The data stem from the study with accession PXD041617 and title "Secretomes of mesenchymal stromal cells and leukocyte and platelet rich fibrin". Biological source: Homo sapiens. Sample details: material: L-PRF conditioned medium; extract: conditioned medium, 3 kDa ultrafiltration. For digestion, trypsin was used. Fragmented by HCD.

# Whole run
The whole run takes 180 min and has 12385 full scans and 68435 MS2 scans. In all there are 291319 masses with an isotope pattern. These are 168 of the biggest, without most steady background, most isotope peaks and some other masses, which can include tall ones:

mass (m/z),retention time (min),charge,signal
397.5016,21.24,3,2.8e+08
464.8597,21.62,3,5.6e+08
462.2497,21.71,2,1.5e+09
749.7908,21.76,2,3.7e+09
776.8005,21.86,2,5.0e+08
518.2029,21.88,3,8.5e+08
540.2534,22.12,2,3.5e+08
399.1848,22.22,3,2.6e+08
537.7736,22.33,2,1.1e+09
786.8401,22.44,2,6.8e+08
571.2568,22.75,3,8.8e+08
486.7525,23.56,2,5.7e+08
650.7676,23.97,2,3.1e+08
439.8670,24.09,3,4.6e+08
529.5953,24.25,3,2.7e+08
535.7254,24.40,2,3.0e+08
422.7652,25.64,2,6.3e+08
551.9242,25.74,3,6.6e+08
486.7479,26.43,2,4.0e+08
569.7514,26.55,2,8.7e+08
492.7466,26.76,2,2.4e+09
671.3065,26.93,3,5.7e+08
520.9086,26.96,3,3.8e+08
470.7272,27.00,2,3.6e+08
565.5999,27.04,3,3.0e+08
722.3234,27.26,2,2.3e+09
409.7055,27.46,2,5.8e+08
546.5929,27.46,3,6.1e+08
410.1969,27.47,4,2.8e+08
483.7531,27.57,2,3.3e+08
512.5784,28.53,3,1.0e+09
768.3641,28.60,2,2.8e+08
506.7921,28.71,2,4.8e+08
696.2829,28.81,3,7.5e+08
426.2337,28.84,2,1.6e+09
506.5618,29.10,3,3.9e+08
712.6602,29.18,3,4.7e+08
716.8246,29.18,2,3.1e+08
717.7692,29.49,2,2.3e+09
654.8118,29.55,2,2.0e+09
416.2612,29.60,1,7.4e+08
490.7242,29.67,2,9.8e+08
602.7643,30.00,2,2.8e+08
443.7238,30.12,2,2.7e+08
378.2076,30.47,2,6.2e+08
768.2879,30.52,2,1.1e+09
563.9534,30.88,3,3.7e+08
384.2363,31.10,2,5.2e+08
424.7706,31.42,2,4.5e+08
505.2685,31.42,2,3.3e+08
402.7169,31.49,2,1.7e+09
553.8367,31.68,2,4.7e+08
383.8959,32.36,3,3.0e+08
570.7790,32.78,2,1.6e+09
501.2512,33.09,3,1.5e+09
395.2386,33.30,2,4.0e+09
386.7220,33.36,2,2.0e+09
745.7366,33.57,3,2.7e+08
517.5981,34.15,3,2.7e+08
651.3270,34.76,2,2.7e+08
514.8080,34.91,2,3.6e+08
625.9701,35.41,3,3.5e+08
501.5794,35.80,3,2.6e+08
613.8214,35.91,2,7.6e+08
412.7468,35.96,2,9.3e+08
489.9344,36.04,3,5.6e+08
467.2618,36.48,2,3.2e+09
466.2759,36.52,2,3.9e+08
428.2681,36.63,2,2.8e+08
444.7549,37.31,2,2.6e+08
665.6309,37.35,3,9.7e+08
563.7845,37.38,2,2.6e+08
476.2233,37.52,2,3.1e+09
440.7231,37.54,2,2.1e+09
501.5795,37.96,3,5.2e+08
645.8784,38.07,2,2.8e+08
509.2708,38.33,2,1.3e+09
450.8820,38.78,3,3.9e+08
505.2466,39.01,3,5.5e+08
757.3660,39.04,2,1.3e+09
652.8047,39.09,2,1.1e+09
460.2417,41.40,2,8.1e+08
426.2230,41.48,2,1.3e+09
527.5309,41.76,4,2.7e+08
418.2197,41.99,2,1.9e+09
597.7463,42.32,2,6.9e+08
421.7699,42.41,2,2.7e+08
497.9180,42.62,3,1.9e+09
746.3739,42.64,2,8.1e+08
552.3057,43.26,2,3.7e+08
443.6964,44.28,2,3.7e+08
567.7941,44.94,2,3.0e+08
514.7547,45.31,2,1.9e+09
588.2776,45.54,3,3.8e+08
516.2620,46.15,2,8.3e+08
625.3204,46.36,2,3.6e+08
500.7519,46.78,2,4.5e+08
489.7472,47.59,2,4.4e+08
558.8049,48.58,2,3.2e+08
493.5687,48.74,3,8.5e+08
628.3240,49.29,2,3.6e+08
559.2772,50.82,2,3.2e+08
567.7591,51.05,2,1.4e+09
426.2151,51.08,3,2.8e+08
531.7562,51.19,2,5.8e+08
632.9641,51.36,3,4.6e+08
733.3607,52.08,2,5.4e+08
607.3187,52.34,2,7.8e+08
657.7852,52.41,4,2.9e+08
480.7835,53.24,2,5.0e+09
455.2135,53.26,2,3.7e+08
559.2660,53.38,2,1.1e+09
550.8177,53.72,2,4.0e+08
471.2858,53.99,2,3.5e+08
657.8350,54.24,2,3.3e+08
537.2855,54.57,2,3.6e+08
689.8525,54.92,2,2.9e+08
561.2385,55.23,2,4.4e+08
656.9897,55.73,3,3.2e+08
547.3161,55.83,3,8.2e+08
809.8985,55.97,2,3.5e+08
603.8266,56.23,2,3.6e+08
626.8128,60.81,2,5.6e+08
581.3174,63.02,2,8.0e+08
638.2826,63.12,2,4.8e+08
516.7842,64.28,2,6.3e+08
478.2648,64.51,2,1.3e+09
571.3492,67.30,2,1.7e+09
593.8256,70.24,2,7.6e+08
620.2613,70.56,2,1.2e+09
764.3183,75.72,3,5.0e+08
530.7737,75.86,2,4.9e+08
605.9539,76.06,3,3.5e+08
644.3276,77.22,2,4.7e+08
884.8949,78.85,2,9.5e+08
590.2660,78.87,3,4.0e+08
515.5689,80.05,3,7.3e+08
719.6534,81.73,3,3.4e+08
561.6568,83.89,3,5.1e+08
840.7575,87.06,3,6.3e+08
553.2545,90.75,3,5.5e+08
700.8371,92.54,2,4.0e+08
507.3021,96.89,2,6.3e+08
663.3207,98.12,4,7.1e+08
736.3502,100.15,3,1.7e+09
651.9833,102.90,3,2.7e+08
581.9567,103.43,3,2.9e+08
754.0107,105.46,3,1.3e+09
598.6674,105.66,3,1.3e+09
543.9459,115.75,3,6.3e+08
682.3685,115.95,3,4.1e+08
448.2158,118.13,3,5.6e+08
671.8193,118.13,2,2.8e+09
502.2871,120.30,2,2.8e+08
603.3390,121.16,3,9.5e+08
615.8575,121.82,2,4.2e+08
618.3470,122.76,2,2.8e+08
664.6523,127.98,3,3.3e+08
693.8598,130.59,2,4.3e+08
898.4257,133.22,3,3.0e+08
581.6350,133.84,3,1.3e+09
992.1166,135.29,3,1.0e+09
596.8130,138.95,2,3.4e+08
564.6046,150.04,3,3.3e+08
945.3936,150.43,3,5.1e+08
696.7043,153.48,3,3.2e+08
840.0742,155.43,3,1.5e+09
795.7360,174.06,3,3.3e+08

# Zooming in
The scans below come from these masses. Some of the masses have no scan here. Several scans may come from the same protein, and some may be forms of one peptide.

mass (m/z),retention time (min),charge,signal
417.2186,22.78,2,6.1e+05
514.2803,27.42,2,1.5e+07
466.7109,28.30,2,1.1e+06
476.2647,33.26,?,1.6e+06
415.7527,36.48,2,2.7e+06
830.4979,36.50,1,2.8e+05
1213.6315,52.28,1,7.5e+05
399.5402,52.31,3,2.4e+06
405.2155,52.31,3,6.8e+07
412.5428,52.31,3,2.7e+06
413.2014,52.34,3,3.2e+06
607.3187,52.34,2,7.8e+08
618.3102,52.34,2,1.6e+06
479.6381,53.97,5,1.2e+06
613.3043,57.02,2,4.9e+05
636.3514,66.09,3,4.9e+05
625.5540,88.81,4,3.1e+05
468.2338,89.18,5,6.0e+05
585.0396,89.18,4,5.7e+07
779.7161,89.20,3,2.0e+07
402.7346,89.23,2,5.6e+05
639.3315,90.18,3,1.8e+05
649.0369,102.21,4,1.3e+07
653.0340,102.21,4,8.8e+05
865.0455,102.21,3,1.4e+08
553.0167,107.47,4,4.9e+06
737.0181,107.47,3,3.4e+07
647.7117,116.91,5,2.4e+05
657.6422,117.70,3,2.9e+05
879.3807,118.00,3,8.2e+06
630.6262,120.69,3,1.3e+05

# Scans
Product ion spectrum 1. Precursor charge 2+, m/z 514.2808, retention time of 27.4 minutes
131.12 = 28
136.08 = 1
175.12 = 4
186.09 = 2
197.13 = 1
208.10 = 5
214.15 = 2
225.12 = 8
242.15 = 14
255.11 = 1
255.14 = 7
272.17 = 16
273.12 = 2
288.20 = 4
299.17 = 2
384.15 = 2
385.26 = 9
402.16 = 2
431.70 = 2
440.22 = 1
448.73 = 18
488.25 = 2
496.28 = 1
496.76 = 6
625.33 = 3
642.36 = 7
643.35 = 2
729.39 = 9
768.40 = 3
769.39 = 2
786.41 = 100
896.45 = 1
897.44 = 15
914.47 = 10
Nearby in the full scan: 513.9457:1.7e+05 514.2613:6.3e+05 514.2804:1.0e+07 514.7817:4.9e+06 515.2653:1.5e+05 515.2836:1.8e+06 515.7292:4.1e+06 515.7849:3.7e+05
Peak labels: 175.12 [y1 +R], 272.17 [y2 +P], 385.26 [y3 +L], 642.36 [y5 +QE], 729.39 [y6 +S], 786.41 [y7 +G], 914.47 [y8 +Q], 242.15 [b2 +LQ], 299.17 [b3 +G], 255.14 [y2-NH3], 496.28 [y4-H2O], 625.33 [y5-NH3], 768.40 [y7-H2O], 896.45 [y8-H2O], 897.44 [y8-NH3], 448.73 [y8-H2O^2+], 225.12 [b2-NH3], 214.15 [a2], 186.09 [internal QG], 255.11 [internal QGS-H2O], 273.12 [internal QGS], 402.16 [internal GSQE]
Candidate: LQGSQELPR (confidence 0.99)

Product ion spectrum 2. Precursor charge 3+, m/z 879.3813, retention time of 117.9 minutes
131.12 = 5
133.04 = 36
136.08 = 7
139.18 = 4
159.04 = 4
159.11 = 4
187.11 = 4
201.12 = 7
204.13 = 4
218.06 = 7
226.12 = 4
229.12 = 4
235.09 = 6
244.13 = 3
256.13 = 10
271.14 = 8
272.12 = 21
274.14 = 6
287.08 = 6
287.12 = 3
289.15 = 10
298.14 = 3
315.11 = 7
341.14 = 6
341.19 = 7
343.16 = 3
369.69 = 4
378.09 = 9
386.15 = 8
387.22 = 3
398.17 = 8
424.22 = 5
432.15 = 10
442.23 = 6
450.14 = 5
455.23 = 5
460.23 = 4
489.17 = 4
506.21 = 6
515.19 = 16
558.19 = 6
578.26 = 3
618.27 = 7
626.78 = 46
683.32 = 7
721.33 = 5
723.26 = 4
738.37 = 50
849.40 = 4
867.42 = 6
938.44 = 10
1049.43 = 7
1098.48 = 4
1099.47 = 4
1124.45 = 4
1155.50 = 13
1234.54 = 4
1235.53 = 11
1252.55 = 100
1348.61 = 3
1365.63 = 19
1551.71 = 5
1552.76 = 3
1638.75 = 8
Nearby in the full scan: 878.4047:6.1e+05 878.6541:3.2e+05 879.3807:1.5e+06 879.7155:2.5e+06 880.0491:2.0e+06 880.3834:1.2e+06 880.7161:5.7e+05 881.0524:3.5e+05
Peak labels: 204.13 [y2 +GK], 341.19 [y3 +H], 455.23 [y4 +N], 738.37 [y6 +PW], 369.69 [y6^2+], 867.42 [y7 +E], 938.44 [y8 +A], 1098.48 [y9 +C[+57.0215]], 1155.50 [y10 +G], 578.26 [y10^2+], 1252.55 [y11 +P], 626.78 [y11^2+], 1365.63 [y12 +L], 683.32 [y12^2+], 1551.71 [y14 +SV], 1638.75 [y15 +S], 159.04 [b1 +[+43.0058]-D], 272.12 [b2 +L], 432.15 [b3 +C[+57.0215]], 489.17 [b4 +G], 187.11 [y2-NH3], 721.33 [y6-NH3], 849.40 [y7-H2O], 1234.54 [y11-H2O], 1235.53 [y11-NH3], 618.27 [y11-NH3^2+], 1348.61 [y12-NH3], 244.13 [a2], 218.06 [internal C[+57.0215]G], 298.14 [internal AEP], 315.11 [internal PGC[+57.0215]], 378.09 [internal C[+57.0215]GC[+57.0215]], 386.15 [internal PGC[+57.0215]A], 387.22 [internal SSVL], 515.19 [internal PGC[+57.0215]AE], 133.04 [imm C(cam)], 136.08 [imm Y]
Candidate: [+43.0058]-DLC[+57.0215]GC[+57.0215]YSVSSVLPGC[+57.0215]AEPWNHGK (confidence 0.85)

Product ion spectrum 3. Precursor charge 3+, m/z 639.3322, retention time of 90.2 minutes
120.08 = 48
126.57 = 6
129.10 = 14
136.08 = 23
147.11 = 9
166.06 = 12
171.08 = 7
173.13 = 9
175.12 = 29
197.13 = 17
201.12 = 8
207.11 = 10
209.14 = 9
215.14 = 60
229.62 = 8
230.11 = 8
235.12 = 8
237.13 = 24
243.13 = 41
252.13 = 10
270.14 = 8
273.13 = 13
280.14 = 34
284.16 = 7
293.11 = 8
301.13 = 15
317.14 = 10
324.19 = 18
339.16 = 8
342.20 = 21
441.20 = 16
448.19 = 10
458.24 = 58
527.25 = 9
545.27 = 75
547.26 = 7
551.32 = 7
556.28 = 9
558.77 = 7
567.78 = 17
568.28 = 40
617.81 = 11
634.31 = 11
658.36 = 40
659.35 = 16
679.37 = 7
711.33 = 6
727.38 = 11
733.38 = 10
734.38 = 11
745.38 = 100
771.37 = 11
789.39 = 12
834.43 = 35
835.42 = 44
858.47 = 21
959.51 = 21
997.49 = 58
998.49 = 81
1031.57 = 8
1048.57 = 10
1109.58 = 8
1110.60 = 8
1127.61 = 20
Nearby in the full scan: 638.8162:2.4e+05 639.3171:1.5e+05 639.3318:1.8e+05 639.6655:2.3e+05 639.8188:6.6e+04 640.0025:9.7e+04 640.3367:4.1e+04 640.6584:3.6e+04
Peak labels: 175.12 [y1 +R], 458.24 [y4 +PGE], 229.62 [y4^2+], 545.27 [y5 +S], 273.13 [y5^2+], 658.36 [y6 +L], 745.38 [y7 +S], 858.47 [y8 +L], 959.51 [y9 +T], 1127.61 [y11 +PA], 243.13 [b2 +EI], 342.20 [b3 +V], 789.39 [b7], 441.20 [y4-NH3], 527.25 [y5-H2O], 727.38 [y7-H2O], 1109.58 [y11-H2O], 324.19 [b3-H2O], 556.28 [b5-H2O], 771.37 [b7-H2O], 215.14 [a2], 173.13 [internal LS-CO], 201.12 [internal LS], 230.11 [internal TQ], 252.13 [internal PAT-H2O], 270.14 [internal PAT], 317.14 [internal TQS], 448.19 [internal MTQS], 1110.60 [y11-H2O isotope]
Candidate: EIVMTQSPATLSLSPGER (confidence 0.99)

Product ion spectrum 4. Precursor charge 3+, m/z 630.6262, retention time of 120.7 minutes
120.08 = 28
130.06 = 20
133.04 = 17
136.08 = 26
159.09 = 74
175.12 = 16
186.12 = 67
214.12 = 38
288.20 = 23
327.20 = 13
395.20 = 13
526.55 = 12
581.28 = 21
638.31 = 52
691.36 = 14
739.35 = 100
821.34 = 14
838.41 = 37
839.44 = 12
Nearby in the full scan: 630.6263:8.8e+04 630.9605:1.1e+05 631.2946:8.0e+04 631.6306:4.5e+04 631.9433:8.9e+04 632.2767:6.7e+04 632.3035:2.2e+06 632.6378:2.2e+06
Peak labels: 175.12 [y1 +R], 395.20 [y3 +GY], 581.28 [y4 +W], 638.31 [y5 +G], 739.35 [y6 +T], 838.41 [y7 +V], 214.12 [b2 +NV], 327.20 [b3 +I], 186.12 [a2], 133.04 [imm C(cam)], 136.08 [imm Y], 159.09 [imm W]
Candidate: NVIYTDC[+57.0215]WVTGWGYR (confidence 0.99)

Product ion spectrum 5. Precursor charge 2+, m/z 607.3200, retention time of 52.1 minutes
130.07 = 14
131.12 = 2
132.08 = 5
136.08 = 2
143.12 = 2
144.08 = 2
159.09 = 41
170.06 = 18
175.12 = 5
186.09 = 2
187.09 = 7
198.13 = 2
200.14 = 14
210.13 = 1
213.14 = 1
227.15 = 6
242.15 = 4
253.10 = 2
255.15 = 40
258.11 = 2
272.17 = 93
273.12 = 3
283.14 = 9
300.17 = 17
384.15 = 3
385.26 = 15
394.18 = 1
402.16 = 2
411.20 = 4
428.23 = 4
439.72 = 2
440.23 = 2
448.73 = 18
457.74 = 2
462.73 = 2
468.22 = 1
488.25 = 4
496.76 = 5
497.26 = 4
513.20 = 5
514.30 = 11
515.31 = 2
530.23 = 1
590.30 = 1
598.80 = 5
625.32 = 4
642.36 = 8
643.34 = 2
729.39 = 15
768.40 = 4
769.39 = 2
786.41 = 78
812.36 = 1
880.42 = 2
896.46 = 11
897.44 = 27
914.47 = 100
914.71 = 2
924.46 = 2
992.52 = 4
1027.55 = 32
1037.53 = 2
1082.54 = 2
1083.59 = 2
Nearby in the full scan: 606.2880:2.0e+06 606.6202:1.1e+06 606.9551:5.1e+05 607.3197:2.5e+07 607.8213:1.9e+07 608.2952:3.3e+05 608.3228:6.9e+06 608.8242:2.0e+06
Compared with scan 1, the neutral mass is about 186.08 Da heavier. Shared peaks include that scan's y1, y2, y3, y5, y6, y7 and y8. Shifted by that mass: that scan's b2 to 428.23 (b3 here).
Peak labels: 175.12 [y1 +R], 272.17 [y2 +P], 385.26 [y3 +L], 514.30 [y4 +E], 642.36 [y5 +Q], 729.39 [y6 +S], 786.41 [y7 +G], 914.47 [y8 +Q], 457.74 [y8^2+], 1027.55 [y9 +L], 300.17 [b2 +WL], 428.23 [b3 +Q], 255.15 [y2-NH3], 768.40 [y7-H2O], 769.39 [y7-NH3], 896.46 [y8-H2O], 897.44 [y8-NH3], 448.73 [y8-H2O^2+], 411.20 [b3-NH3], 468.22 [b4-NH3], 812.36 [b7-NH3], 924.46 [b8-H2O], 598.80 [prec-NH3^2+], 186.09 [internal QG], 242.15 [internal LQ], 258.11 [internal QE], 273.12 [internal QGS], 402.16 [internal GSQE], 159.09 [imm W]
Candidate: WLQGSQELPR (confidence 0.99)

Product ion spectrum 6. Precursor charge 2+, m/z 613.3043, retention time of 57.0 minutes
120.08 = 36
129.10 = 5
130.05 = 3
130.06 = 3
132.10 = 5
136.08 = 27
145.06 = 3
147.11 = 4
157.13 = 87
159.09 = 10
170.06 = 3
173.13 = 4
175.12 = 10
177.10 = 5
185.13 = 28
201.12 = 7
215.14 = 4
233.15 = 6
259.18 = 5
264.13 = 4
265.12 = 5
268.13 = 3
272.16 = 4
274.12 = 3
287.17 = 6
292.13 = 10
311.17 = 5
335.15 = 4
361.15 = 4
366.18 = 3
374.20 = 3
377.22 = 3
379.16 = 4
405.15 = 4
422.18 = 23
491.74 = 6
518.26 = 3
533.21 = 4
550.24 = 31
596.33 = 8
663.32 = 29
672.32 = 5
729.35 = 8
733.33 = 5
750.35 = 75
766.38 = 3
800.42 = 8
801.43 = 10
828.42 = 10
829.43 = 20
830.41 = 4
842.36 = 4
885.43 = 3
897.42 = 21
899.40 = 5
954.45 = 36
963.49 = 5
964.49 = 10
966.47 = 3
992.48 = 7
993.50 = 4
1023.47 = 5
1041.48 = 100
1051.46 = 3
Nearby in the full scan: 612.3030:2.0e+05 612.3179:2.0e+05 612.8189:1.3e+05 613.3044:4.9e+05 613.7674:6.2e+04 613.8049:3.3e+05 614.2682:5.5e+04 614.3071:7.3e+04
Peak labels: 175.12 [y1 +R], 335.15 [y2 +C[+57.0215]], 422.18 [y3 +S], 550.24 [y4 +Q], 663.32 [y5 +L], 750.35 [y6 +S], 897.42 [y7 +F], 954.45 [y8 +G], 1041.48 [y9 +S], 185.13 [b2 +AL], 272.16 [b3 +S], 405.15 [y3-NH3], 533.21 [y4-NH3], 733.33 [y6-NH3], 1023.47 [y9-H2O], 311.17 [b4-H2O], 157.13 [a2], 145.06 [internal SG], 173.13 [internal LS-CO], 201.12 [internal LS], 274.12 [internal SGF-H2O], 292.13 [internal SGF], 120.08 [imm F]
Candidate: ALSGFSLQSC[+57.0215]R (confidence 0.99)

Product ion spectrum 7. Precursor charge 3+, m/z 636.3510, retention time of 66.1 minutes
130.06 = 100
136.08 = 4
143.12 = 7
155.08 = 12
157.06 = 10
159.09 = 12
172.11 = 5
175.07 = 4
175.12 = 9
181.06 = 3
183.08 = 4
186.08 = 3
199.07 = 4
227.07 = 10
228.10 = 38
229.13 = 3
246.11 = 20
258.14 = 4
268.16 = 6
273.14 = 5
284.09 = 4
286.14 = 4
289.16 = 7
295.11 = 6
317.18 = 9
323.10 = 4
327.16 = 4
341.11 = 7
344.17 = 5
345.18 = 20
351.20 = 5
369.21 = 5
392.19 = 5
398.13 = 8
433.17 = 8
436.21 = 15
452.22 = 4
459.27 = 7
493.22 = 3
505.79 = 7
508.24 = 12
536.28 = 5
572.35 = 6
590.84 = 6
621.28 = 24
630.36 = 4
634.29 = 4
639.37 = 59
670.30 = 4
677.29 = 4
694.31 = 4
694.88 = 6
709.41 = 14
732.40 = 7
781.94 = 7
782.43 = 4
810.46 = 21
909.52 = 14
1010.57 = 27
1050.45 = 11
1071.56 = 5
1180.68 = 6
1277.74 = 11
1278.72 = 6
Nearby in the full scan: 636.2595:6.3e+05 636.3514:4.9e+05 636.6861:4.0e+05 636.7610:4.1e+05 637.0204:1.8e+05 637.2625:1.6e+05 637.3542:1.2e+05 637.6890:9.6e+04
Peak labels: 175.12 [y1 +R], 289.16 [y2 +N], 459.27 [y4 +AV], 572.35 [y5 +L], 709.41 [y6 +H], 810.46 [y7 +T], 909.52 [y8 +V], 1010.57 [y9 +T], 505.79 [y9^2+], 1180.68 [y11 +GI], 590.84 [y11^2+], 1277.74 [y12 +P], 639.37 [y12^2+], 732.40 [y14^2+ +GE], 781.94 [y15^2+ +V], 175.07 [b2 +SS], 246.11 [b3 +A], 345.18 [b4 +V], 630.36 [y12-H2O^2+], 694.88 [y13-H2O^2+], 157.06 [b2-H2O], 228.10 [b3-H2O], 327.16 [b4-H2O], 317.18 [a4], 155.08 [internal PG], 258.14 [internal SAV], 268.16 [internal PGI], 286.14 [internal VGE], 369.21 [internal PGIT]
Candidate: SSAVVGEPGITVTHLAVNR (confidence 0.99)

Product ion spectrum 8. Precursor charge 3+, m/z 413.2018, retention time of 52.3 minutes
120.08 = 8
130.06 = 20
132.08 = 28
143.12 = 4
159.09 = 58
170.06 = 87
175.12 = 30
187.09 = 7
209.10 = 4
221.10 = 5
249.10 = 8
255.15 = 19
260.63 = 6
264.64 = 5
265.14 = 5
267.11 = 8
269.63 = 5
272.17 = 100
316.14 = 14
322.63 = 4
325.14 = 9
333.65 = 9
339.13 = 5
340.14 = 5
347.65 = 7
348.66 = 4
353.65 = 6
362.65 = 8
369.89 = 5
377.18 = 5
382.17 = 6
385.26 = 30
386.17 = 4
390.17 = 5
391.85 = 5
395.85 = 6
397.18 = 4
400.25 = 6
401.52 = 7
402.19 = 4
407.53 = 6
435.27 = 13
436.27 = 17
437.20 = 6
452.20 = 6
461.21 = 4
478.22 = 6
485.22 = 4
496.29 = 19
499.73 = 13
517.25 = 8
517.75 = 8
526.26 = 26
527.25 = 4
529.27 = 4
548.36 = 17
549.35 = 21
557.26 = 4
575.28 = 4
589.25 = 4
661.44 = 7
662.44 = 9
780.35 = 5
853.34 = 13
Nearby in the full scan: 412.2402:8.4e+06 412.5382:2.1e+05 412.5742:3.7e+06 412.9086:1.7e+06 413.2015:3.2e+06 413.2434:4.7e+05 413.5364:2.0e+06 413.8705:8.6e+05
Relative to scan 5, the neutral mass is about 23.96 Da heavier. The peaks in common include scan 5's y1, y2 and y3.
Peak labels: 175.12 [y1 +R], 272.17 [y2 +P], 385.26 [y3 +L], 269.63 [y4^2+ +E[+23.9581]], 377.18 [y6^2+ +SQ], 526.26 [y9^2+ +LQG], 853.34 [b7], 255.15 [y2-NH3], 260.63 [y4-H2O^2+], 407.53 [prec-NH3^3+], 159.09 [imm W]
Candidate: WLQGSQELPR and an aluminium ion in place of three protons (+23.958 Da), position not fixed by the fragments (confidence 0.90)

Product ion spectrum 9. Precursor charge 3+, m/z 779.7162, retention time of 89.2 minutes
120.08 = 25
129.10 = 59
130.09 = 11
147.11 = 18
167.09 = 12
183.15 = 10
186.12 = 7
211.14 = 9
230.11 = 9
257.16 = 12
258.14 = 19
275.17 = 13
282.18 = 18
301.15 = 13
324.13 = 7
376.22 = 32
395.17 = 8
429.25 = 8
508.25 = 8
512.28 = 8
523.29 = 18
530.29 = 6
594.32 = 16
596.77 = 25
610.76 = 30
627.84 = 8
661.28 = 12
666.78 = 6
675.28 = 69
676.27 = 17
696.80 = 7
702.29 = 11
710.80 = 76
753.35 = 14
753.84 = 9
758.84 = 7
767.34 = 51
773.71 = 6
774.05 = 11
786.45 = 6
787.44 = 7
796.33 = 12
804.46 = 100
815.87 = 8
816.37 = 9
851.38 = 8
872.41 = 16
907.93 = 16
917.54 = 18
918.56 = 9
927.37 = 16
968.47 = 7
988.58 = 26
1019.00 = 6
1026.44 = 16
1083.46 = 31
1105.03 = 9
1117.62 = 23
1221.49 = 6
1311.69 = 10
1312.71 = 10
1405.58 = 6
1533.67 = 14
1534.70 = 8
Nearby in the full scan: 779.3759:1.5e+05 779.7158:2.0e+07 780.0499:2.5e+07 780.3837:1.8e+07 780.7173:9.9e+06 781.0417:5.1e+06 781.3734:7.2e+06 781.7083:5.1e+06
Peak labels: 147.11 [y1 +K], 275.17 [y2 +Q], 376.22 [y3 +T], 523.29 [y4 +F], 594.32 [y5 +A], 804.46 [y7 +PL], 917.54 [y8 +L], 988.58 [y9 +A], 1117.62 [y10 +E], 627.84 [y11^2+ +H], 1311.69 [y12 +G], 968.47 [y17^2+], 1019.00 [y18^2+ +T], 1105.03 [y20^2+ +GD], 186.12 [b2 +KG], 301.15 [b3 +D], 796.33 [b7], 927.37 [b8 +M], 1026.44 [b9 +V], 1083.46 [b10 +G], 610.76 [b11^2+ +H], 675.28 [b12^2+ +E], 710.80 [b13^2+ +A], 1533.67 [b14 +L], 767.34 [b14^2+], 815.87 [b15^2+ +P], 872.41 [b16^2+ +L], 907.93 [b17^2+ +A], 129.10 [y1-H2O], 130.09 [y1-NH3], 257.16 [y2-H2O], 258.14 [y2-NH3], 786.45 [y7-H2O], 787.44 [y7-NH3], 666.78 [b12-NH3^2+], 702.29 [b13-NH3^2+], 758.84 [b14-NH3^2+], 773.71 [prec-H2O^3+], 183.15 [internal LP-CO], 211.14 [internal LP], 230.11 [internal TQ], 282.18 [internal ALP], 324.13 [internal GHE], 395.17 [internal GHEA], 429.25 [internal PLAF], 530.29 [internal PLAFT], 120.08 [imm F], 774.05 [prec-H2O^3+ isotope], 816.37 [b15^2+ isotope]
Candidate: KGDTFSC[+57.0215]MVGHEALPLAFTQK (confidence 0.99)

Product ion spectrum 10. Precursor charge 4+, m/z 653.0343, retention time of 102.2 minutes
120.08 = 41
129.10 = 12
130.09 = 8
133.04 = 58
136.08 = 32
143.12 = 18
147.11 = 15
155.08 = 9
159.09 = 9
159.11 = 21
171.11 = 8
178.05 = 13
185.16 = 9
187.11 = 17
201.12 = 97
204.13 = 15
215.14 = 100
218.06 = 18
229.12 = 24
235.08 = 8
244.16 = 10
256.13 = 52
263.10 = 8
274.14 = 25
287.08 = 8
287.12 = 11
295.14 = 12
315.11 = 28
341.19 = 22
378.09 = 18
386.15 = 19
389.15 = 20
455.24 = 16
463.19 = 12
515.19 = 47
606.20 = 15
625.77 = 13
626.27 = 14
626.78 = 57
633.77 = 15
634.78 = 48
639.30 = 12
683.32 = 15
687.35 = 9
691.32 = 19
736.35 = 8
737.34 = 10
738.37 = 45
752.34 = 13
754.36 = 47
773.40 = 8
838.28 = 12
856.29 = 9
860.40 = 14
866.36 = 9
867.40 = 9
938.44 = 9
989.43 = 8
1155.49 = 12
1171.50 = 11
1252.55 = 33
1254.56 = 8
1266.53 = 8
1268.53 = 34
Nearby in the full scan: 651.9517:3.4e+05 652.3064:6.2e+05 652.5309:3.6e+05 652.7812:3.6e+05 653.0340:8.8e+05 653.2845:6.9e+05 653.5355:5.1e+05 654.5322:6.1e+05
Relative to scan 2, the neutral mass is about 27.01 Da lighter. Shared peaks include that scan's y2, y3, y4, y6, y8 and y10.
Peak labels: 147.11 [y1 +K], 204.13 [y2 +G], 341.19 [y3 +H], 455.24 [y4 +N], 738.37 [y6 +PW], 867.40 [y7 +E], 938.44 [y8 +A], 1155.49 [y10 +GC[+57.0215]], 1268.53 [y11 +P[+15.9949]], 634.78 [y11^2+], 691.32 [y12^2+ +L], 229.12 [b2 +DL], 389.15 [b3 +C[+57.0215]], 606.20 [b5 +GC[+57.0215]], 856.29 [b7 +YS], 129.10 [y1-H2O], 130.09 [y1-NH3], 187.11 [y2-NH3], 625.77 [y11-H2O^2+], 626.27 [y11-NH3^2+], 838.28 [b7-H2O], 201.12 [a2], 256.13 [internal SVS-H2O], 274.14 [internal SVS], 378.09 [internal C[+57.0215]GC[+57.0215]], 133.04 [imm C(cam)], 136.08 [imm Y], 159.09 [imm W]
Candidate: DLC[+57.0215]GC[+57.0215]YSVSSVLP[+15.9949]GC[+57.0215]AEPWNHGK (confidence 0.65)

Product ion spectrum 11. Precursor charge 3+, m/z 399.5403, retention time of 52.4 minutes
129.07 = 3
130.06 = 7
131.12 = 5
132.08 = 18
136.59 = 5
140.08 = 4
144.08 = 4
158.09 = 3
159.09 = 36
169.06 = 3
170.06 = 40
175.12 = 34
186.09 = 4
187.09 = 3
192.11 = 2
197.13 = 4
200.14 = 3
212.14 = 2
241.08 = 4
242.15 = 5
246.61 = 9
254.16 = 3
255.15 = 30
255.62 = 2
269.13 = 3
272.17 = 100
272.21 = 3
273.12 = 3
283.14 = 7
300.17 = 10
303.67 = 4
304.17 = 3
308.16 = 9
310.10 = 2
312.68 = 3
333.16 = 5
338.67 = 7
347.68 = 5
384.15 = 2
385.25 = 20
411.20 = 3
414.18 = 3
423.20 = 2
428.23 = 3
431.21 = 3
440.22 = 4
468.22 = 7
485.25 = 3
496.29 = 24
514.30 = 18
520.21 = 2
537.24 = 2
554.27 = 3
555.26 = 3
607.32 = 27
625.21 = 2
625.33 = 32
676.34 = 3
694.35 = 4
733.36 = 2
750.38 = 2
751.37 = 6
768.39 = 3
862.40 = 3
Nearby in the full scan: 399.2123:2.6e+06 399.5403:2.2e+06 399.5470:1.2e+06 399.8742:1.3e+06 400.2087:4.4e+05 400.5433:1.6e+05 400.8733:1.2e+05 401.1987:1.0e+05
Peak labels: -
Candidate: not identified

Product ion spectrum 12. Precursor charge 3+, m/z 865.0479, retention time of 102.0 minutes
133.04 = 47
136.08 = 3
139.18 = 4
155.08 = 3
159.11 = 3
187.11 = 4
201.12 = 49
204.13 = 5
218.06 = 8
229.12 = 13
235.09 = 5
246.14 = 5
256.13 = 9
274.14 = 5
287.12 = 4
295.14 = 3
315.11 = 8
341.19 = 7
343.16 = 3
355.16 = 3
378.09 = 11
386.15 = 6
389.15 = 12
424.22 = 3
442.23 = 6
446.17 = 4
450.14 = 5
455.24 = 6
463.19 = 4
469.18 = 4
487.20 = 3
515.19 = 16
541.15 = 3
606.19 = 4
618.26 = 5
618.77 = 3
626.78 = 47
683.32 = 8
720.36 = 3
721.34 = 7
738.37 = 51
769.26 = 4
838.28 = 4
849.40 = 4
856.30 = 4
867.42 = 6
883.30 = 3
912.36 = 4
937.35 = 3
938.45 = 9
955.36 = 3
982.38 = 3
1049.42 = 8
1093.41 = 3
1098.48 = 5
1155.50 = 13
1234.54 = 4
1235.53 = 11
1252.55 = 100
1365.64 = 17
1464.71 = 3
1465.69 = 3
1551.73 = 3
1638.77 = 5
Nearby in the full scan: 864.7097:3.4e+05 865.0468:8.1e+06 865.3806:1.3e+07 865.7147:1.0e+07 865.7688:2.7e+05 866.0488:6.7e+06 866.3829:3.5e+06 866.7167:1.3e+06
Relative to scan 2, this peptide measures about 43.00 Da lighter. Shared peaks include scan 2's y9, y10, y11, y11^2+, y12, y12^2+, y14 and y15. Shifted by that mass: scan 2's b2 to 229.12, b3 to 389.15, b4 to 446.17.
Peak labels: 204.13 [y2 +GK], 341.19 [y3 +H], 455.24 [y4 +N], 738.37 [y6 +PW], 867.42 [y7 +E], 938.45 [y8 +A], 1098.48 [y9 +C[+57.0215]], 1155.50 [y10 +G], 1252.55 [y11 +P], 626.78 [y11^2+], 1365.64 [y12 +L], 683.32 [y12^2+], 1464.71 [y13 +V], 1551.73 [y14 +S], 1638.77 [y15 +S], 229.12 [b2 +DL], 389.15 [b3 +C[+57.0215]], 446.17 [b4 +G], 606.19 [b5 +C[+57.0215]], 769.26 [b6 +Y], 856.30 [b7 +S], 955.36 [b8 +V], 187.11 [y2-NH3], 721.34 [y6-NH3], 849.40 [y7-H2O], 1234.54 [y11-H2O], 1235.53 [y11-NH3], 838.28 [b7-H2O], 937.35 [b8-H2O], 201.12 [a2], 155.08 [internal PG], 218.06 [internal C[+57.0215]G], 315.11 [internal PGC[+57.0215]], 378.09 [internal C[+57.0215]GC[+57.0215]], 386.15 [internal PGC[+57.0215]A], 515.19 [internal PGC[+57.0215]AE], 541.15 [internal C[+57.0215]GC[+57.0215]Y], 133.04 [imm C(cam)], 136.08 [imm Y]
Candidate: DLC[+57.0215]GC[+57.0215]YSVSSVLPGC[+57.0215]AEPWNHGK (confidence 0.99)

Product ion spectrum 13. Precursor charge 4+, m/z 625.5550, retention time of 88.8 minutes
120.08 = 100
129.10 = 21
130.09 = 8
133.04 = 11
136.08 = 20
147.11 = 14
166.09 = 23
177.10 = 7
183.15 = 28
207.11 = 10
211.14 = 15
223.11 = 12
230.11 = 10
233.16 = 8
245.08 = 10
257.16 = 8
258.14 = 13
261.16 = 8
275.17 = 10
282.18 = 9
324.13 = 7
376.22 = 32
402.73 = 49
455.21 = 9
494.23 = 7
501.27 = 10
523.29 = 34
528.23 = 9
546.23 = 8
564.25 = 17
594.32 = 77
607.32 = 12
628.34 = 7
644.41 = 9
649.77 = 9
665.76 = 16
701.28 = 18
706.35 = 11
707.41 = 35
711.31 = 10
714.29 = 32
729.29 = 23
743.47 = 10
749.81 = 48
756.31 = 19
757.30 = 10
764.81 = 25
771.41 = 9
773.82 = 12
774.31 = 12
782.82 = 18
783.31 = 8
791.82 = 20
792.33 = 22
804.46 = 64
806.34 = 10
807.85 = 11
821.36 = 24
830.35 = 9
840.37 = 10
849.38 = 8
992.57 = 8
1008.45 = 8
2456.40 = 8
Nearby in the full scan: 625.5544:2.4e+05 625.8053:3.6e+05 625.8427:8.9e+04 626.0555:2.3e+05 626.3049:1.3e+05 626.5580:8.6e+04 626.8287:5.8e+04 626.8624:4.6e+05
Relative to scan 9, the neutral mass is about 162.06 Da heavier. Recurring here: that scan's y1, y2, y3, y4, y5 and y7. Shifted by that mass, divided by the ion's charge: that scan's b12^2+ to 756.31, b13^2+ to 791.82.
Peak labels: 147.11 [y1 +K], 275.17 [y2 +Q], 376.22 [y3 +T], 523.29 [y4 +F], 594.32 [y5 +A], 707.41 [y6 +L], 804.46 [y7 +P], 402.73 [y7^2+], 771.41 [y14^2+], 564.25 [b4], 711.31 [b5 +F], 756.31 [b12^2+], 791.82 [b13^2+ +A], 528.23 [b13^3+], 129.10 [y1-H2O], 130.09 [y1-NH3], 257.16 [y2-H2O], 258.14 [y2-NH3], 782.82 [b13-H2O^2+], 783.31 [b13-NH3^2+], 183.15 [internal LP-CO], 211.14 [internal LP], 230.11 [internal TQ], 282.18 [internal ALP], 324.13 [internal GHE], 120.08 [imm F], 133.04 [imm C(cam)]
Candidate: K[+162.0528]GDTFSC[+57.0215]MVGHEALPLAFTQK (confidence 0.80)

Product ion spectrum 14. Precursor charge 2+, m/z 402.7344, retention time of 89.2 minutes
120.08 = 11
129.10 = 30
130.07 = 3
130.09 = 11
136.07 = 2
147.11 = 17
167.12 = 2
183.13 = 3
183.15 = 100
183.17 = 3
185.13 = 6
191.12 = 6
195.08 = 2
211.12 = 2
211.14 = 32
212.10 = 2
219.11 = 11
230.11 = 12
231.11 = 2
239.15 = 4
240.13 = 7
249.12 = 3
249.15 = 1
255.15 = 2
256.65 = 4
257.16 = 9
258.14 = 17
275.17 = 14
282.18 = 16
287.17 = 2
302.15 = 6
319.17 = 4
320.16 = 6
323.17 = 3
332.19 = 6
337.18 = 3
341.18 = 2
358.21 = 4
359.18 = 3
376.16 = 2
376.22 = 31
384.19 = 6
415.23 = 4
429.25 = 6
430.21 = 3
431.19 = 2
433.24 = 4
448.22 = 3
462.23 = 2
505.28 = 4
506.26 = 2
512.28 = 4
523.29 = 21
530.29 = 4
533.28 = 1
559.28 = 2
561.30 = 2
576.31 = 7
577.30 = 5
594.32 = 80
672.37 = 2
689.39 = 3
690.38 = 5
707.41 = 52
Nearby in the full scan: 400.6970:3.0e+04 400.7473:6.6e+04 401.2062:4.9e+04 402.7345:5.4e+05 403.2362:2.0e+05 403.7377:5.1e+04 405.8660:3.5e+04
Against scan 9, the neutral mass is about 1532.67 Da lighter. The two peak together, so the shorter may have broken off the longer in the ion source. Shared peaks include scan 9's y1, y2, y3, y4 and y5.
Peak labels: 147.11 [y1 +K], 275.17 [y2 +Q], 376.22 [y3 +T], 523.29 [y4 +F], 594.32 [y5 +A], 707.41 [y6 +L], 211.14 [b2 +PL], 282.18 [b3 +A], 429.25 [b4 +F], 530.29 [b5 +T], 129.10 [y1-H2O], 130.09 [y1-NH3], 257.16 [y2-H2O], 258.14 [y2-NH3], 358.21 [y3-H2O], 505.28 [y4-H2O], 506.26 [y4-NH3], 576.31 [y5-H2O], 577.30 [y5-NH3], 689.39 [y6-H2O], 690.38 [y6-NH3], 512.28 [b5-H2O], 183.15 [a2], 185.13 [internal LA], 191.12 [internal AF-CO], 212.10 [internal TQ-H2O], 219.11 [internal AF], 230.11 [internal TQ], 231.11 [internal FT-H2O], 249.12 [internal FT], 302.15 [internal AFT-H2O], 320.16 [internal AFT], 332.19 [internal LAF], 433.24 [internal LAFT], 448.22 [internal AFTQ], 120.08 [imm F]
Candidate: PLAFTQK (confidence 0.99)

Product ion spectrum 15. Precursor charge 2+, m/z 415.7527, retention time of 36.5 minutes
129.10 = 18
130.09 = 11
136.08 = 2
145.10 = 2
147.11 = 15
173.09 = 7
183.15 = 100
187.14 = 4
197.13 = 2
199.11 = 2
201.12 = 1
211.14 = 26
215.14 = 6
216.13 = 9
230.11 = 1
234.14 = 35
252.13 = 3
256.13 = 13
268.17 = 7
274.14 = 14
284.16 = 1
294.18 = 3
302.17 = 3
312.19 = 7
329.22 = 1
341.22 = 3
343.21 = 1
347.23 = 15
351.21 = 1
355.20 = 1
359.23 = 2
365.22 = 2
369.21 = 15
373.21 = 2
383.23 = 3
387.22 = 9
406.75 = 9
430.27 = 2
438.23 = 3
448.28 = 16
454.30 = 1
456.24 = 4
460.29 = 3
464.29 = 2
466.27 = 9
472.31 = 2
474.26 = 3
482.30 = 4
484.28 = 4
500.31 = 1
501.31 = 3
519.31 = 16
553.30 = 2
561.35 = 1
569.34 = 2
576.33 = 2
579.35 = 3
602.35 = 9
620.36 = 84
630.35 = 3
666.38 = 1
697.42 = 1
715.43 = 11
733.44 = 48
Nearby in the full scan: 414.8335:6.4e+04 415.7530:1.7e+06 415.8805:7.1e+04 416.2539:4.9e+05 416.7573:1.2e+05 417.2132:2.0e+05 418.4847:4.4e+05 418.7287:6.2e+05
Peak labels: 147.11 [y1 +K], 234.14 [y2 +S], 347.23 [y3 +L], 448.28 [y4 +T], 519.31 [y5 +A], 620.36 [y6 +T], 733.44 [y7 +L], 211.14 [b2 +PL], 312.19 [b3 +T], 383.23 [b4 +A], 484.28 [b5 +T], 129.10 [y1-H2O], 130.09 [y1-NH3], 216.13 [y2-H2O], 329.22 [y3-H2O], 430.27 [y4-H2O], 501.31 [y5-H2O], 602.35 [y6-H2O], 302.17 [y6-NH3^2+], 715.43 [y7-H2O], 294.18 [b3-H2O], 365.22 [b4-H2O], 466.27 [b5-H2O], 579.35 [b6-H2O], 666.38 [b7-H2O], 183.15 [a2], 406.75 [prec-H2O^2+], 145.10 [internal TA-CO], 173.09 [internal TA], 187.14 [internal LT-CO], 197.13 [internal LT-H2O], 201.12 [internal LS], 215.14 [internal LT], 256.13 [internal TAT-H2O], 274.14 [internal TAT], 373.21 [internal ATLS], 387.22 [internal LTAT]
Candidate: PLTATLSK (confidence 0.99)

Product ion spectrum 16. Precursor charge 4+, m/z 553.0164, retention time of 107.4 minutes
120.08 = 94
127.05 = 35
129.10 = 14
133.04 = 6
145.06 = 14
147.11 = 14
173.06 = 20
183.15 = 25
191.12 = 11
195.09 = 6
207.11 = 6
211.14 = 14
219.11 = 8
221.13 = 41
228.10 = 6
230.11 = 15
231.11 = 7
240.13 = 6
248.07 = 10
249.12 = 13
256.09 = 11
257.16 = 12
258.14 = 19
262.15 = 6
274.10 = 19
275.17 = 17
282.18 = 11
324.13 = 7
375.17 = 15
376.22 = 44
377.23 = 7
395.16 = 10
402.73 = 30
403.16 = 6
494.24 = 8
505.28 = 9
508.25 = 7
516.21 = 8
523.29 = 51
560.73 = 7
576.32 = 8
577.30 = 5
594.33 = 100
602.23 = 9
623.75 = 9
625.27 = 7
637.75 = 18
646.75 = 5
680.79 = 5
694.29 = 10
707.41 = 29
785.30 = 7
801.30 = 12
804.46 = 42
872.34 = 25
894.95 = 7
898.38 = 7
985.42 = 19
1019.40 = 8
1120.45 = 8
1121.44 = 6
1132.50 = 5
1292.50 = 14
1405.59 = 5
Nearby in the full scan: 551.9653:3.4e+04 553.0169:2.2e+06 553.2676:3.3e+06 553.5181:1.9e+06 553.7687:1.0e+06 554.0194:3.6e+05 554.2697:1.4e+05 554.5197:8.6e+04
Relative to scan 9, this peptide measures about 128.09 Da lighter. The peaks in common include scan 9's y1, y2, y3, y4, y5 and y7. Shifted by that mass, divided by the ion's charge: scan 9's b3 to 173.06 (b2 here), b13^2+ to 646.75 (b12^2+ here), b14 to 1405.59 (b13 here).
Peak labels: 147.11 [y1 +K], 275.17 [y2 +Q], 376.22 [y3 +T], 523.29 [y4 +F], 262.15 [y4^2+], 594.33 [y5 +A], 707.41 [y6 +L], 804.46 [y7 +P], 402.73 [y7^2+], 894.95 [y16^2+], 173.06 [b2 +GD], 274.10 [b3 +T], 1292.50 [b12], 646.75 [b12^2+], 1405.59 [b13 +L], 129.10 [y1-H2O], 257.16 [y2-H2O], 258.14 [y2-NH3], 505.28 [y4-H2O], 576.32 [y5-H2O], 256.09 [b3-H2O], 403.16 [b4-H2O], 602.23 [b11-H2O^2+], 637.75 [b12-H2O^2+], 694.29 [b13-H2O^2+], 145.06 [a2], 183.15 [internal LP-CO], 191.12 [internal AF-CO], 195.09 [internal GH], 211.14 [internal LP], 219.11 [internal AF], 221.13 [internal TF-CO], 230.11 [internal TQ], 231.11 [internal TF-H2O], 248.07 [internal SC[+57.0215]], 249.12 [internal TF], 282.18 [internal ALP], 324.13 [internal GHE], 395.16 [internal GHEA], 120.08 [imm F], 133.04 [imm C(cam)]
Candidate: GDTFSC[+57.0215]MVGHEALPLAFTQK (confidence 0.99)

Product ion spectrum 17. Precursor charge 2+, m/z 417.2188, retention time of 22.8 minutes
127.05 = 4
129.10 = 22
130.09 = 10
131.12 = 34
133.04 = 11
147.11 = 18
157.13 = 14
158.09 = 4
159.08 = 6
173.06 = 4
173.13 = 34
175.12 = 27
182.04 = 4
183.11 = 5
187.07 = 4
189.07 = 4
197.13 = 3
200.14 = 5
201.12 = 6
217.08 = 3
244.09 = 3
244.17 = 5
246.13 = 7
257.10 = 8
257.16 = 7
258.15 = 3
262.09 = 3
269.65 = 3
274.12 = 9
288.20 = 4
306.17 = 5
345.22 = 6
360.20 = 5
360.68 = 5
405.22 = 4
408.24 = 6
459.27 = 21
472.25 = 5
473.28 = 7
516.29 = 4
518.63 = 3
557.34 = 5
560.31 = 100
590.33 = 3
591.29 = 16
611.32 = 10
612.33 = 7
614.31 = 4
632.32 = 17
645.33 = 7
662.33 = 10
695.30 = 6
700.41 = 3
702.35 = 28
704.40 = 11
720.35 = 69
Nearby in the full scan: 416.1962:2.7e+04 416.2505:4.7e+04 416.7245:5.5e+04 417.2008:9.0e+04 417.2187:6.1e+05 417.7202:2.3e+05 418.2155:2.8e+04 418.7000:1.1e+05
Peak labels: 175.12 [y1 +R], 345.22 [y3 +AV], 459.27 [y4 +N], 560.31 [y5 +T], 720.35 [y6 +C[+57.0215]], 360.68 [y6^2+], 274.12 [b2 +LC[+57.0215]], 158.09 [y1-NH3], 257.16 [y2-NH3], 246.13 [a2], 133.04 [imm C(cam)]
Candidate: LC[+57.0215]TNAVR (confidence 0.85)

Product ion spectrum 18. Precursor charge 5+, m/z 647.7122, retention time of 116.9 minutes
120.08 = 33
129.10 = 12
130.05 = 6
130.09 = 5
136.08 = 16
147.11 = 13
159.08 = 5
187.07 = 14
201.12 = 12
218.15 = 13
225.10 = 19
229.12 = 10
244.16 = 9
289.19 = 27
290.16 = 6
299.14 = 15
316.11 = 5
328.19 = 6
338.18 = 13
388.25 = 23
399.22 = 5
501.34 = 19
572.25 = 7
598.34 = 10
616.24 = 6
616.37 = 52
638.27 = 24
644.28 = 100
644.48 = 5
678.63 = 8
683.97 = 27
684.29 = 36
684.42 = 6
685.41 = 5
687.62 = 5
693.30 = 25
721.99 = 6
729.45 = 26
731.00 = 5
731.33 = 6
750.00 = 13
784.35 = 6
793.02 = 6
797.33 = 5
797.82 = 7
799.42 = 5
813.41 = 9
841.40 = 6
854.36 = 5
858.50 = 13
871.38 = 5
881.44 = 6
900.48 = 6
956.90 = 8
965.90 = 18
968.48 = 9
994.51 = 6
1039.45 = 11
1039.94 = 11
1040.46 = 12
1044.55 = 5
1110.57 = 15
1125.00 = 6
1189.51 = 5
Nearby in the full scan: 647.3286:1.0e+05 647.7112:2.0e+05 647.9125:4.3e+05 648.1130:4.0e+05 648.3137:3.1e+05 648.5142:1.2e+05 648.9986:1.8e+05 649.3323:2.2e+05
Peak labels: 147.11 [y1 +K], 218.15 [y2 +A], 289.19 [y3 +A], 388.25 [y4 +V], 501.34 [y5 +I], 616.37 [y6 +D], 729.45 [y7 +L], 858.50 [y8 +E], 1044.55 [y10 +GE], 968.48 [y17^2+], 225.10 [b2 +HS], 338.18 [b3 +I], 841.40 [b7], 572.25 [b14^3+], 965.90 [b16^2+ +TD], 644.28 [b16^3+], 1039.45 [b17^2+ +F], 693.30 [b17^3+], 731.00 [b18^3+ +L], 750.00 [b19^3+ +G], 793.02 [b20^3+ +E], 129.10 [y1-H2O], 130.09 [y1-NH3], 201.12 [y2-NH3], 956.90 [b16-H2O^2+], 159.08 [internal GE-CO], 187.07 [internal GE], 229.12 [internal LD], 316.11 [internal GEE], 328.19 [internal DIV], 399.22 [internal DIVA], 120.08 [imm F], 136.08 [imm Y]
Candidate: HSIPVFC[+57.0215]HSSFYHDTDFLGEELDIVAAK (confidence 0.99)

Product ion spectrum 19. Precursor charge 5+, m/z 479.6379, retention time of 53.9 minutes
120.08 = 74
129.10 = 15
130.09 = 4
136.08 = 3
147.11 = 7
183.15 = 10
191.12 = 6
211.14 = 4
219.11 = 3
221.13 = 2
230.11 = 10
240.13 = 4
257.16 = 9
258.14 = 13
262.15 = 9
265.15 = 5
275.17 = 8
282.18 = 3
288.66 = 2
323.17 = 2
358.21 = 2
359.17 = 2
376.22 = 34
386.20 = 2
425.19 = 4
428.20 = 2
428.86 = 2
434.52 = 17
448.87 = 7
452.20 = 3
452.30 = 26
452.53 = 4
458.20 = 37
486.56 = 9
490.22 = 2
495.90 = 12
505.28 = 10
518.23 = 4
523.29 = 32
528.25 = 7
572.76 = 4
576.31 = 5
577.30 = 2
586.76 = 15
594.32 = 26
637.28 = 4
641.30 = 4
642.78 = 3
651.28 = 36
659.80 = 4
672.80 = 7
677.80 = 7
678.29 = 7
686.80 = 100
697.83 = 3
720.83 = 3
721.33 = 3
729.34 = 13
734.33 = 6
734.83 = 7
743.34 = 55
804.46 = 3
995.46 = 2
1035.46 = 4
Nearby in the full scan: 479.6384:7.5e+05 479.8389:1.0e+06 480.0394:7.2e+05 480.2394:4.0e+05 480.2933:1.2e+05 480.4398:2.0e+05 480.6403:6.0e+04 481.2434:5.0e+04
Peak labels: 147.11 [y1 +K], 275.17 [y2 +Q], 376.22 [y3 +T], 523.29 [y4 +F], 262.15 [y4^2+], 594.32 [y5 +A], 804.46 [y7 +PL], 230.11 [b4^2+], 129.10 [y1-H2O], 130.09 [y1-NH3], 257.16 [y2-H2O], 258.14 [y2-NH3], 358.21 [y3-H2O], 505.28 [y4-H2O], 576.31 [y5-H2O], 288.66 [y5-H2O^2+], 282.18 [internal ALP], 425.19 [internal MVGH], 120.08 [imm F]
Candidate: [+57.0215]-KGDTFSC[+57.0215]MVGHEALPLAFTQK (confidence 0.25); KGDTFSC[+57.0215]MVGH[+57.0215]EALPLAFTQK (confidence 0.05)
Localization is not certain.

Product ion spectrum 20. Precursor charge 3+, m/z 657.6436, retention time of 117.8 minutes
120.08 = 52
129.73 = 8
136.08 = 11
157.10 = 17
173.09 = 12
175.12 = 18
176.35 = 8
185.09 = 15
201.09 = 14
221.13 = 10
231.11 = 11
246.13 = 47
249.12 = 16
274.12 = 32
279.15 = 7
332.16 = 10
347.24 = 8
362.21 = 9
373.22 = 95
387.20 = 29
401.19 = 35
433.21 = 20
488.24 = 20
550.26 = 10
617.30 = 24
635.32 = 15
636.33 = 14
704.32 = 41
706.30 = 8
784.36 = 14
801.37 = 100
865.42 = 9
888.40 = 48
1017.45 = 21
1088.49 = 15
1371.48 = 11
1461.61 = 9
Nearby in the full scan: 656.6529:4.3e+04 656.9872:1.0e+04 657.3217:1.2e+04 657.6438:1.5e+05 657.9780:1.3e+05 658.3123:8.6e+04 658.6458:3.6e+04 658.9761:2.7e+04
Peak labels: 175.12 [y1 +R], 373.22 [y3 +PT], 488.24 [y4 +D], 617.30 [y5 +E], 704.32 [y6 +S], 801.37 [y7 +P], 401.19 [y7^2+], 888.40 [y8 +S], 1017.45 [y9 +E], 1088.49 [y10 +A], 274.12 [b2 +C[+57.0215]L], 387.20 [b3 +L], 635.32 [b5 +FT], 784.36 [y7-NH3], 865.42 [b7-H2O], 246.13 [a2], 157.10 [internal SP-CO], 173.09 [internal TA], 185.09 [internal SP], 201.09 [internal AE], 221.13 [internal FT-CO], 231.11 [internal FT-H2O], 249.12 [internal FT], 362.21 [internal LFT], 120.08 [imm F]
Candidate: C[+57.0215]LLFTFTAESPSEDPTR (confidence 0.99)

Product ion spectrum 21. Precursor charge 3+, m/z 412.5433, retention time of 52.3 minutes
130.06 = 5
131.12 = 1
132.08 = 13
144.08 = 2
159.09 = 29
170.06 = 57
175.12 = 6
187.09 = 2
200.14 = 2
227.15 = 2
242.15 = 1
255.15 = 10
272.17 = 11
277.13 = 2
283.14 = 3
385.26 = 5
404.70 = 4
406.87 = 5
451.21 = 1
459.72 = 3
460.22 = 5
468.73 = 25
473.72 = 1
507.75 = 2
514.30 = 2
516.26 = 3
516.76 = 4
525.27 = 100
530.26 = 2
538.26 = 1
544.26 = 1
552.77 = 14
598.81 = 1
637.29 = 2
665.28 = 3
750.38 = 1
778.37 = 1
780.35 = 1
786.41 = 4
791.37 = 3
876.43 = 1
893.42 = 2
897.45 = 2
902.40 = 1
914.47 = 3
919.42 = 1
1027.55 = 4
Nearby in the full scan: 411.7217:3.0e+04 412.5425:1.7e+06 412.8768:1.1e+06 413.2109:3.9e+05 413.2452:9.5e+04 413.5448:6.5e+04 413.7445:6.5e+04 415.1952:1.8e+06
Compared with scan 5, the neutral mass is about 21.98 Da heavier. Shared peaks include scan 5's y1, y2 and y3. Moved by the same mass, divided by the ion's charge: scan 5's y8^2+ to 468.73.
Peak labels: 175.12 [y1 +R], 272.17 [y2 +P], 385.26 [y3 +L], 404.70 [y7^2+], 468.73 [y8^2+ +Q], 525.27 [y9^2+ +L], 255.15 [y2-NH3], 791.37 [y7-NH3], 919.42 [y8-NH3], 459.72 [y8-H2O^2+], 460.22 [y8-NH3^2+], 516.26 [y9-H2O^2+], 516.76 [y9-NH3^2+], 406.87 [prec-NH3^3+], 242.15 [internal LQ], 159.09 [imm W]
Candidate: WLQGSQELPR with a sodium ion in place of a proton (+21.982 Da); the site is not settled (confidence 0.90)

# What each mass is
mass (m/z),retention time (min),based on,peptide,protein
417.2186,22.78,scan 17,LC[+57.0215]TNAVR,F11
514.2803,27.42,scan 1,LQGSQELPR,IGHA1 (or a close relative)
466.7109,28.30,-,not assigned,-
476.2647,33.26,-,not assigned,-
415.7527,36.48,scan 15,PLTATLSK,IGHA1
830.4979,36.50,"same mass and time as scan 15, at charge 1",PLTATLSK,IGHA1
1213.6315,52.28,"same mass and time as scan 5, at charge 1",WLQGSQELPR,IGHA1 (or a close relative)
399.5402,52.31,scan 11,not assigned,-
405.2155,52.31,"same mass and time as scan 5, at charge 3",WLQGSQELPR,IGHA1 (or a close relative)
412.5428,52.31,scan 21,"WLQGSQELPR plus a sodium ion in place of a proton (+21.982 Da), site not determined",IGHA1 (or a close relative)
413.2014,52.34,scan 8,WLQGSQELPR with an aluminium ion in place of three protons (+23.958 Da) (unlocalised),IGHA1 (or a close relative)
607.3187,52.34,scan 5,WLQGSQELPR,IGHA1 (or a close relative)
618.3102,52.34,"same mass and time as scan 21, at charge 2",WLQGSQELPR with a sodium ion in place of a proton (+21.982 Da) (unlocalised),IGHA1 (or a close relative)
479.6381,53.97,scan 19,[+57.0215]-KGDTFSC[+57.0215]MVGHEALPLAFTQK (only a guess),"IGHA1, if the peptide is right"
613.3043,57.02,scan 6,ALSGFSLQSC[+57.0215]R,F11
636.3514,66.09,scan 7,SSAVVGEPGITVTHLAVNR,TKT
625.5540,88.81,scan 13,K[+162.0528]GDTFSC[+57.0215]MVGHEALPLAFTQK (uncertain),"IGHA1, if the peptide is right"
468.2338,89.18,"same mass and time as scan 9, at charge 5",KGDTFSC[+57.0215]MVGHEALPLAFTQK,IGHA1
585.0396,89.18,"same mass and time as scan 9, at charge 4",KGDTFSC[+57.0215]MVGHEALPLAFTQK,IGHA1
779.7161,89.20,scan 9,KGDTFSC[+57.0215]MVGHEALPLAFTQK,IGHA1
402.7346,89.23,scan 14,PLAFTQK,IGHA1 (or a close relative)
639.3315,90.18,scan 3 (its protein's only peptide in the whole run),EIVMTQSPATLSLSPGER,IGKV3D-7 (rests on one peptide)
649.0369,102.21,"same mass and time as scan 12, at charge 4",DLC[+57.0215]GC[+57.0215]YSVSSVLPGC[+57.0215]AEPWNHGK,IGHA1
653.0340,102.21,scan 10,DLC[+57.0215]GC[+57.0215]YSVSSVLP[+15.9949]GC[+57.0215]AEPWNHGK (uncertain),"IGHA1, if the peptide is right"
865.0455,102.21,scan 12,DLC[+57.0215]GC[+57.0215]YSVSSVLPGC[+57.0215]AEPWNHGK,IGHA1
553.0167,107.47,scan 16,GDTFSC[+57.0215]MVGHEALPLAFTQK,IGHA1
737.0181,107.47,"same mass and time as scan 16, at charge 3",GDTFSC[+57.0215]MVGHEALPLAFTQK,IGHA1
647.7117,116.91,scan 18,HSIPVFC[+57.0215]HSSFYHDTDFLGEELDIVAAK,F11
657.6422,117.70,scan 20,C[+57.0215]LLFTFTAESPSEDPTR,F11
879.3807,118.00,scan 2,[+43.0058]-DLC[+57.0215]GC[+57.0215]YSVSSVLPGC[+57.0215]AEPWNHGK,IGHA1
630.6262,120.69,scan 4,NVIYTDC[+57.0215]WVTGWGYR,F11

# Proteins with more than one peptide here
- Scans 1, 2, 5, 8, 9, 12, 14, 15, 16 and 21: 7 peptides of Immunoglobulin heavy constant alpha 1 (IGHA1, P01876). These scans cover residues 178-200, 214-221, 264-273 and 307-327 of its 398 residues. 3 of the peptides could also come from a close relative. Scans 10, 13 and 19 may belong here too.
- Scans 4, 6, 17, 18 and 20: 5 peptides of Coagulation factor XI (F11, P03951). These scans cover residues 56-72, 274-312, 320-326 and 508-522 of its 625 residues.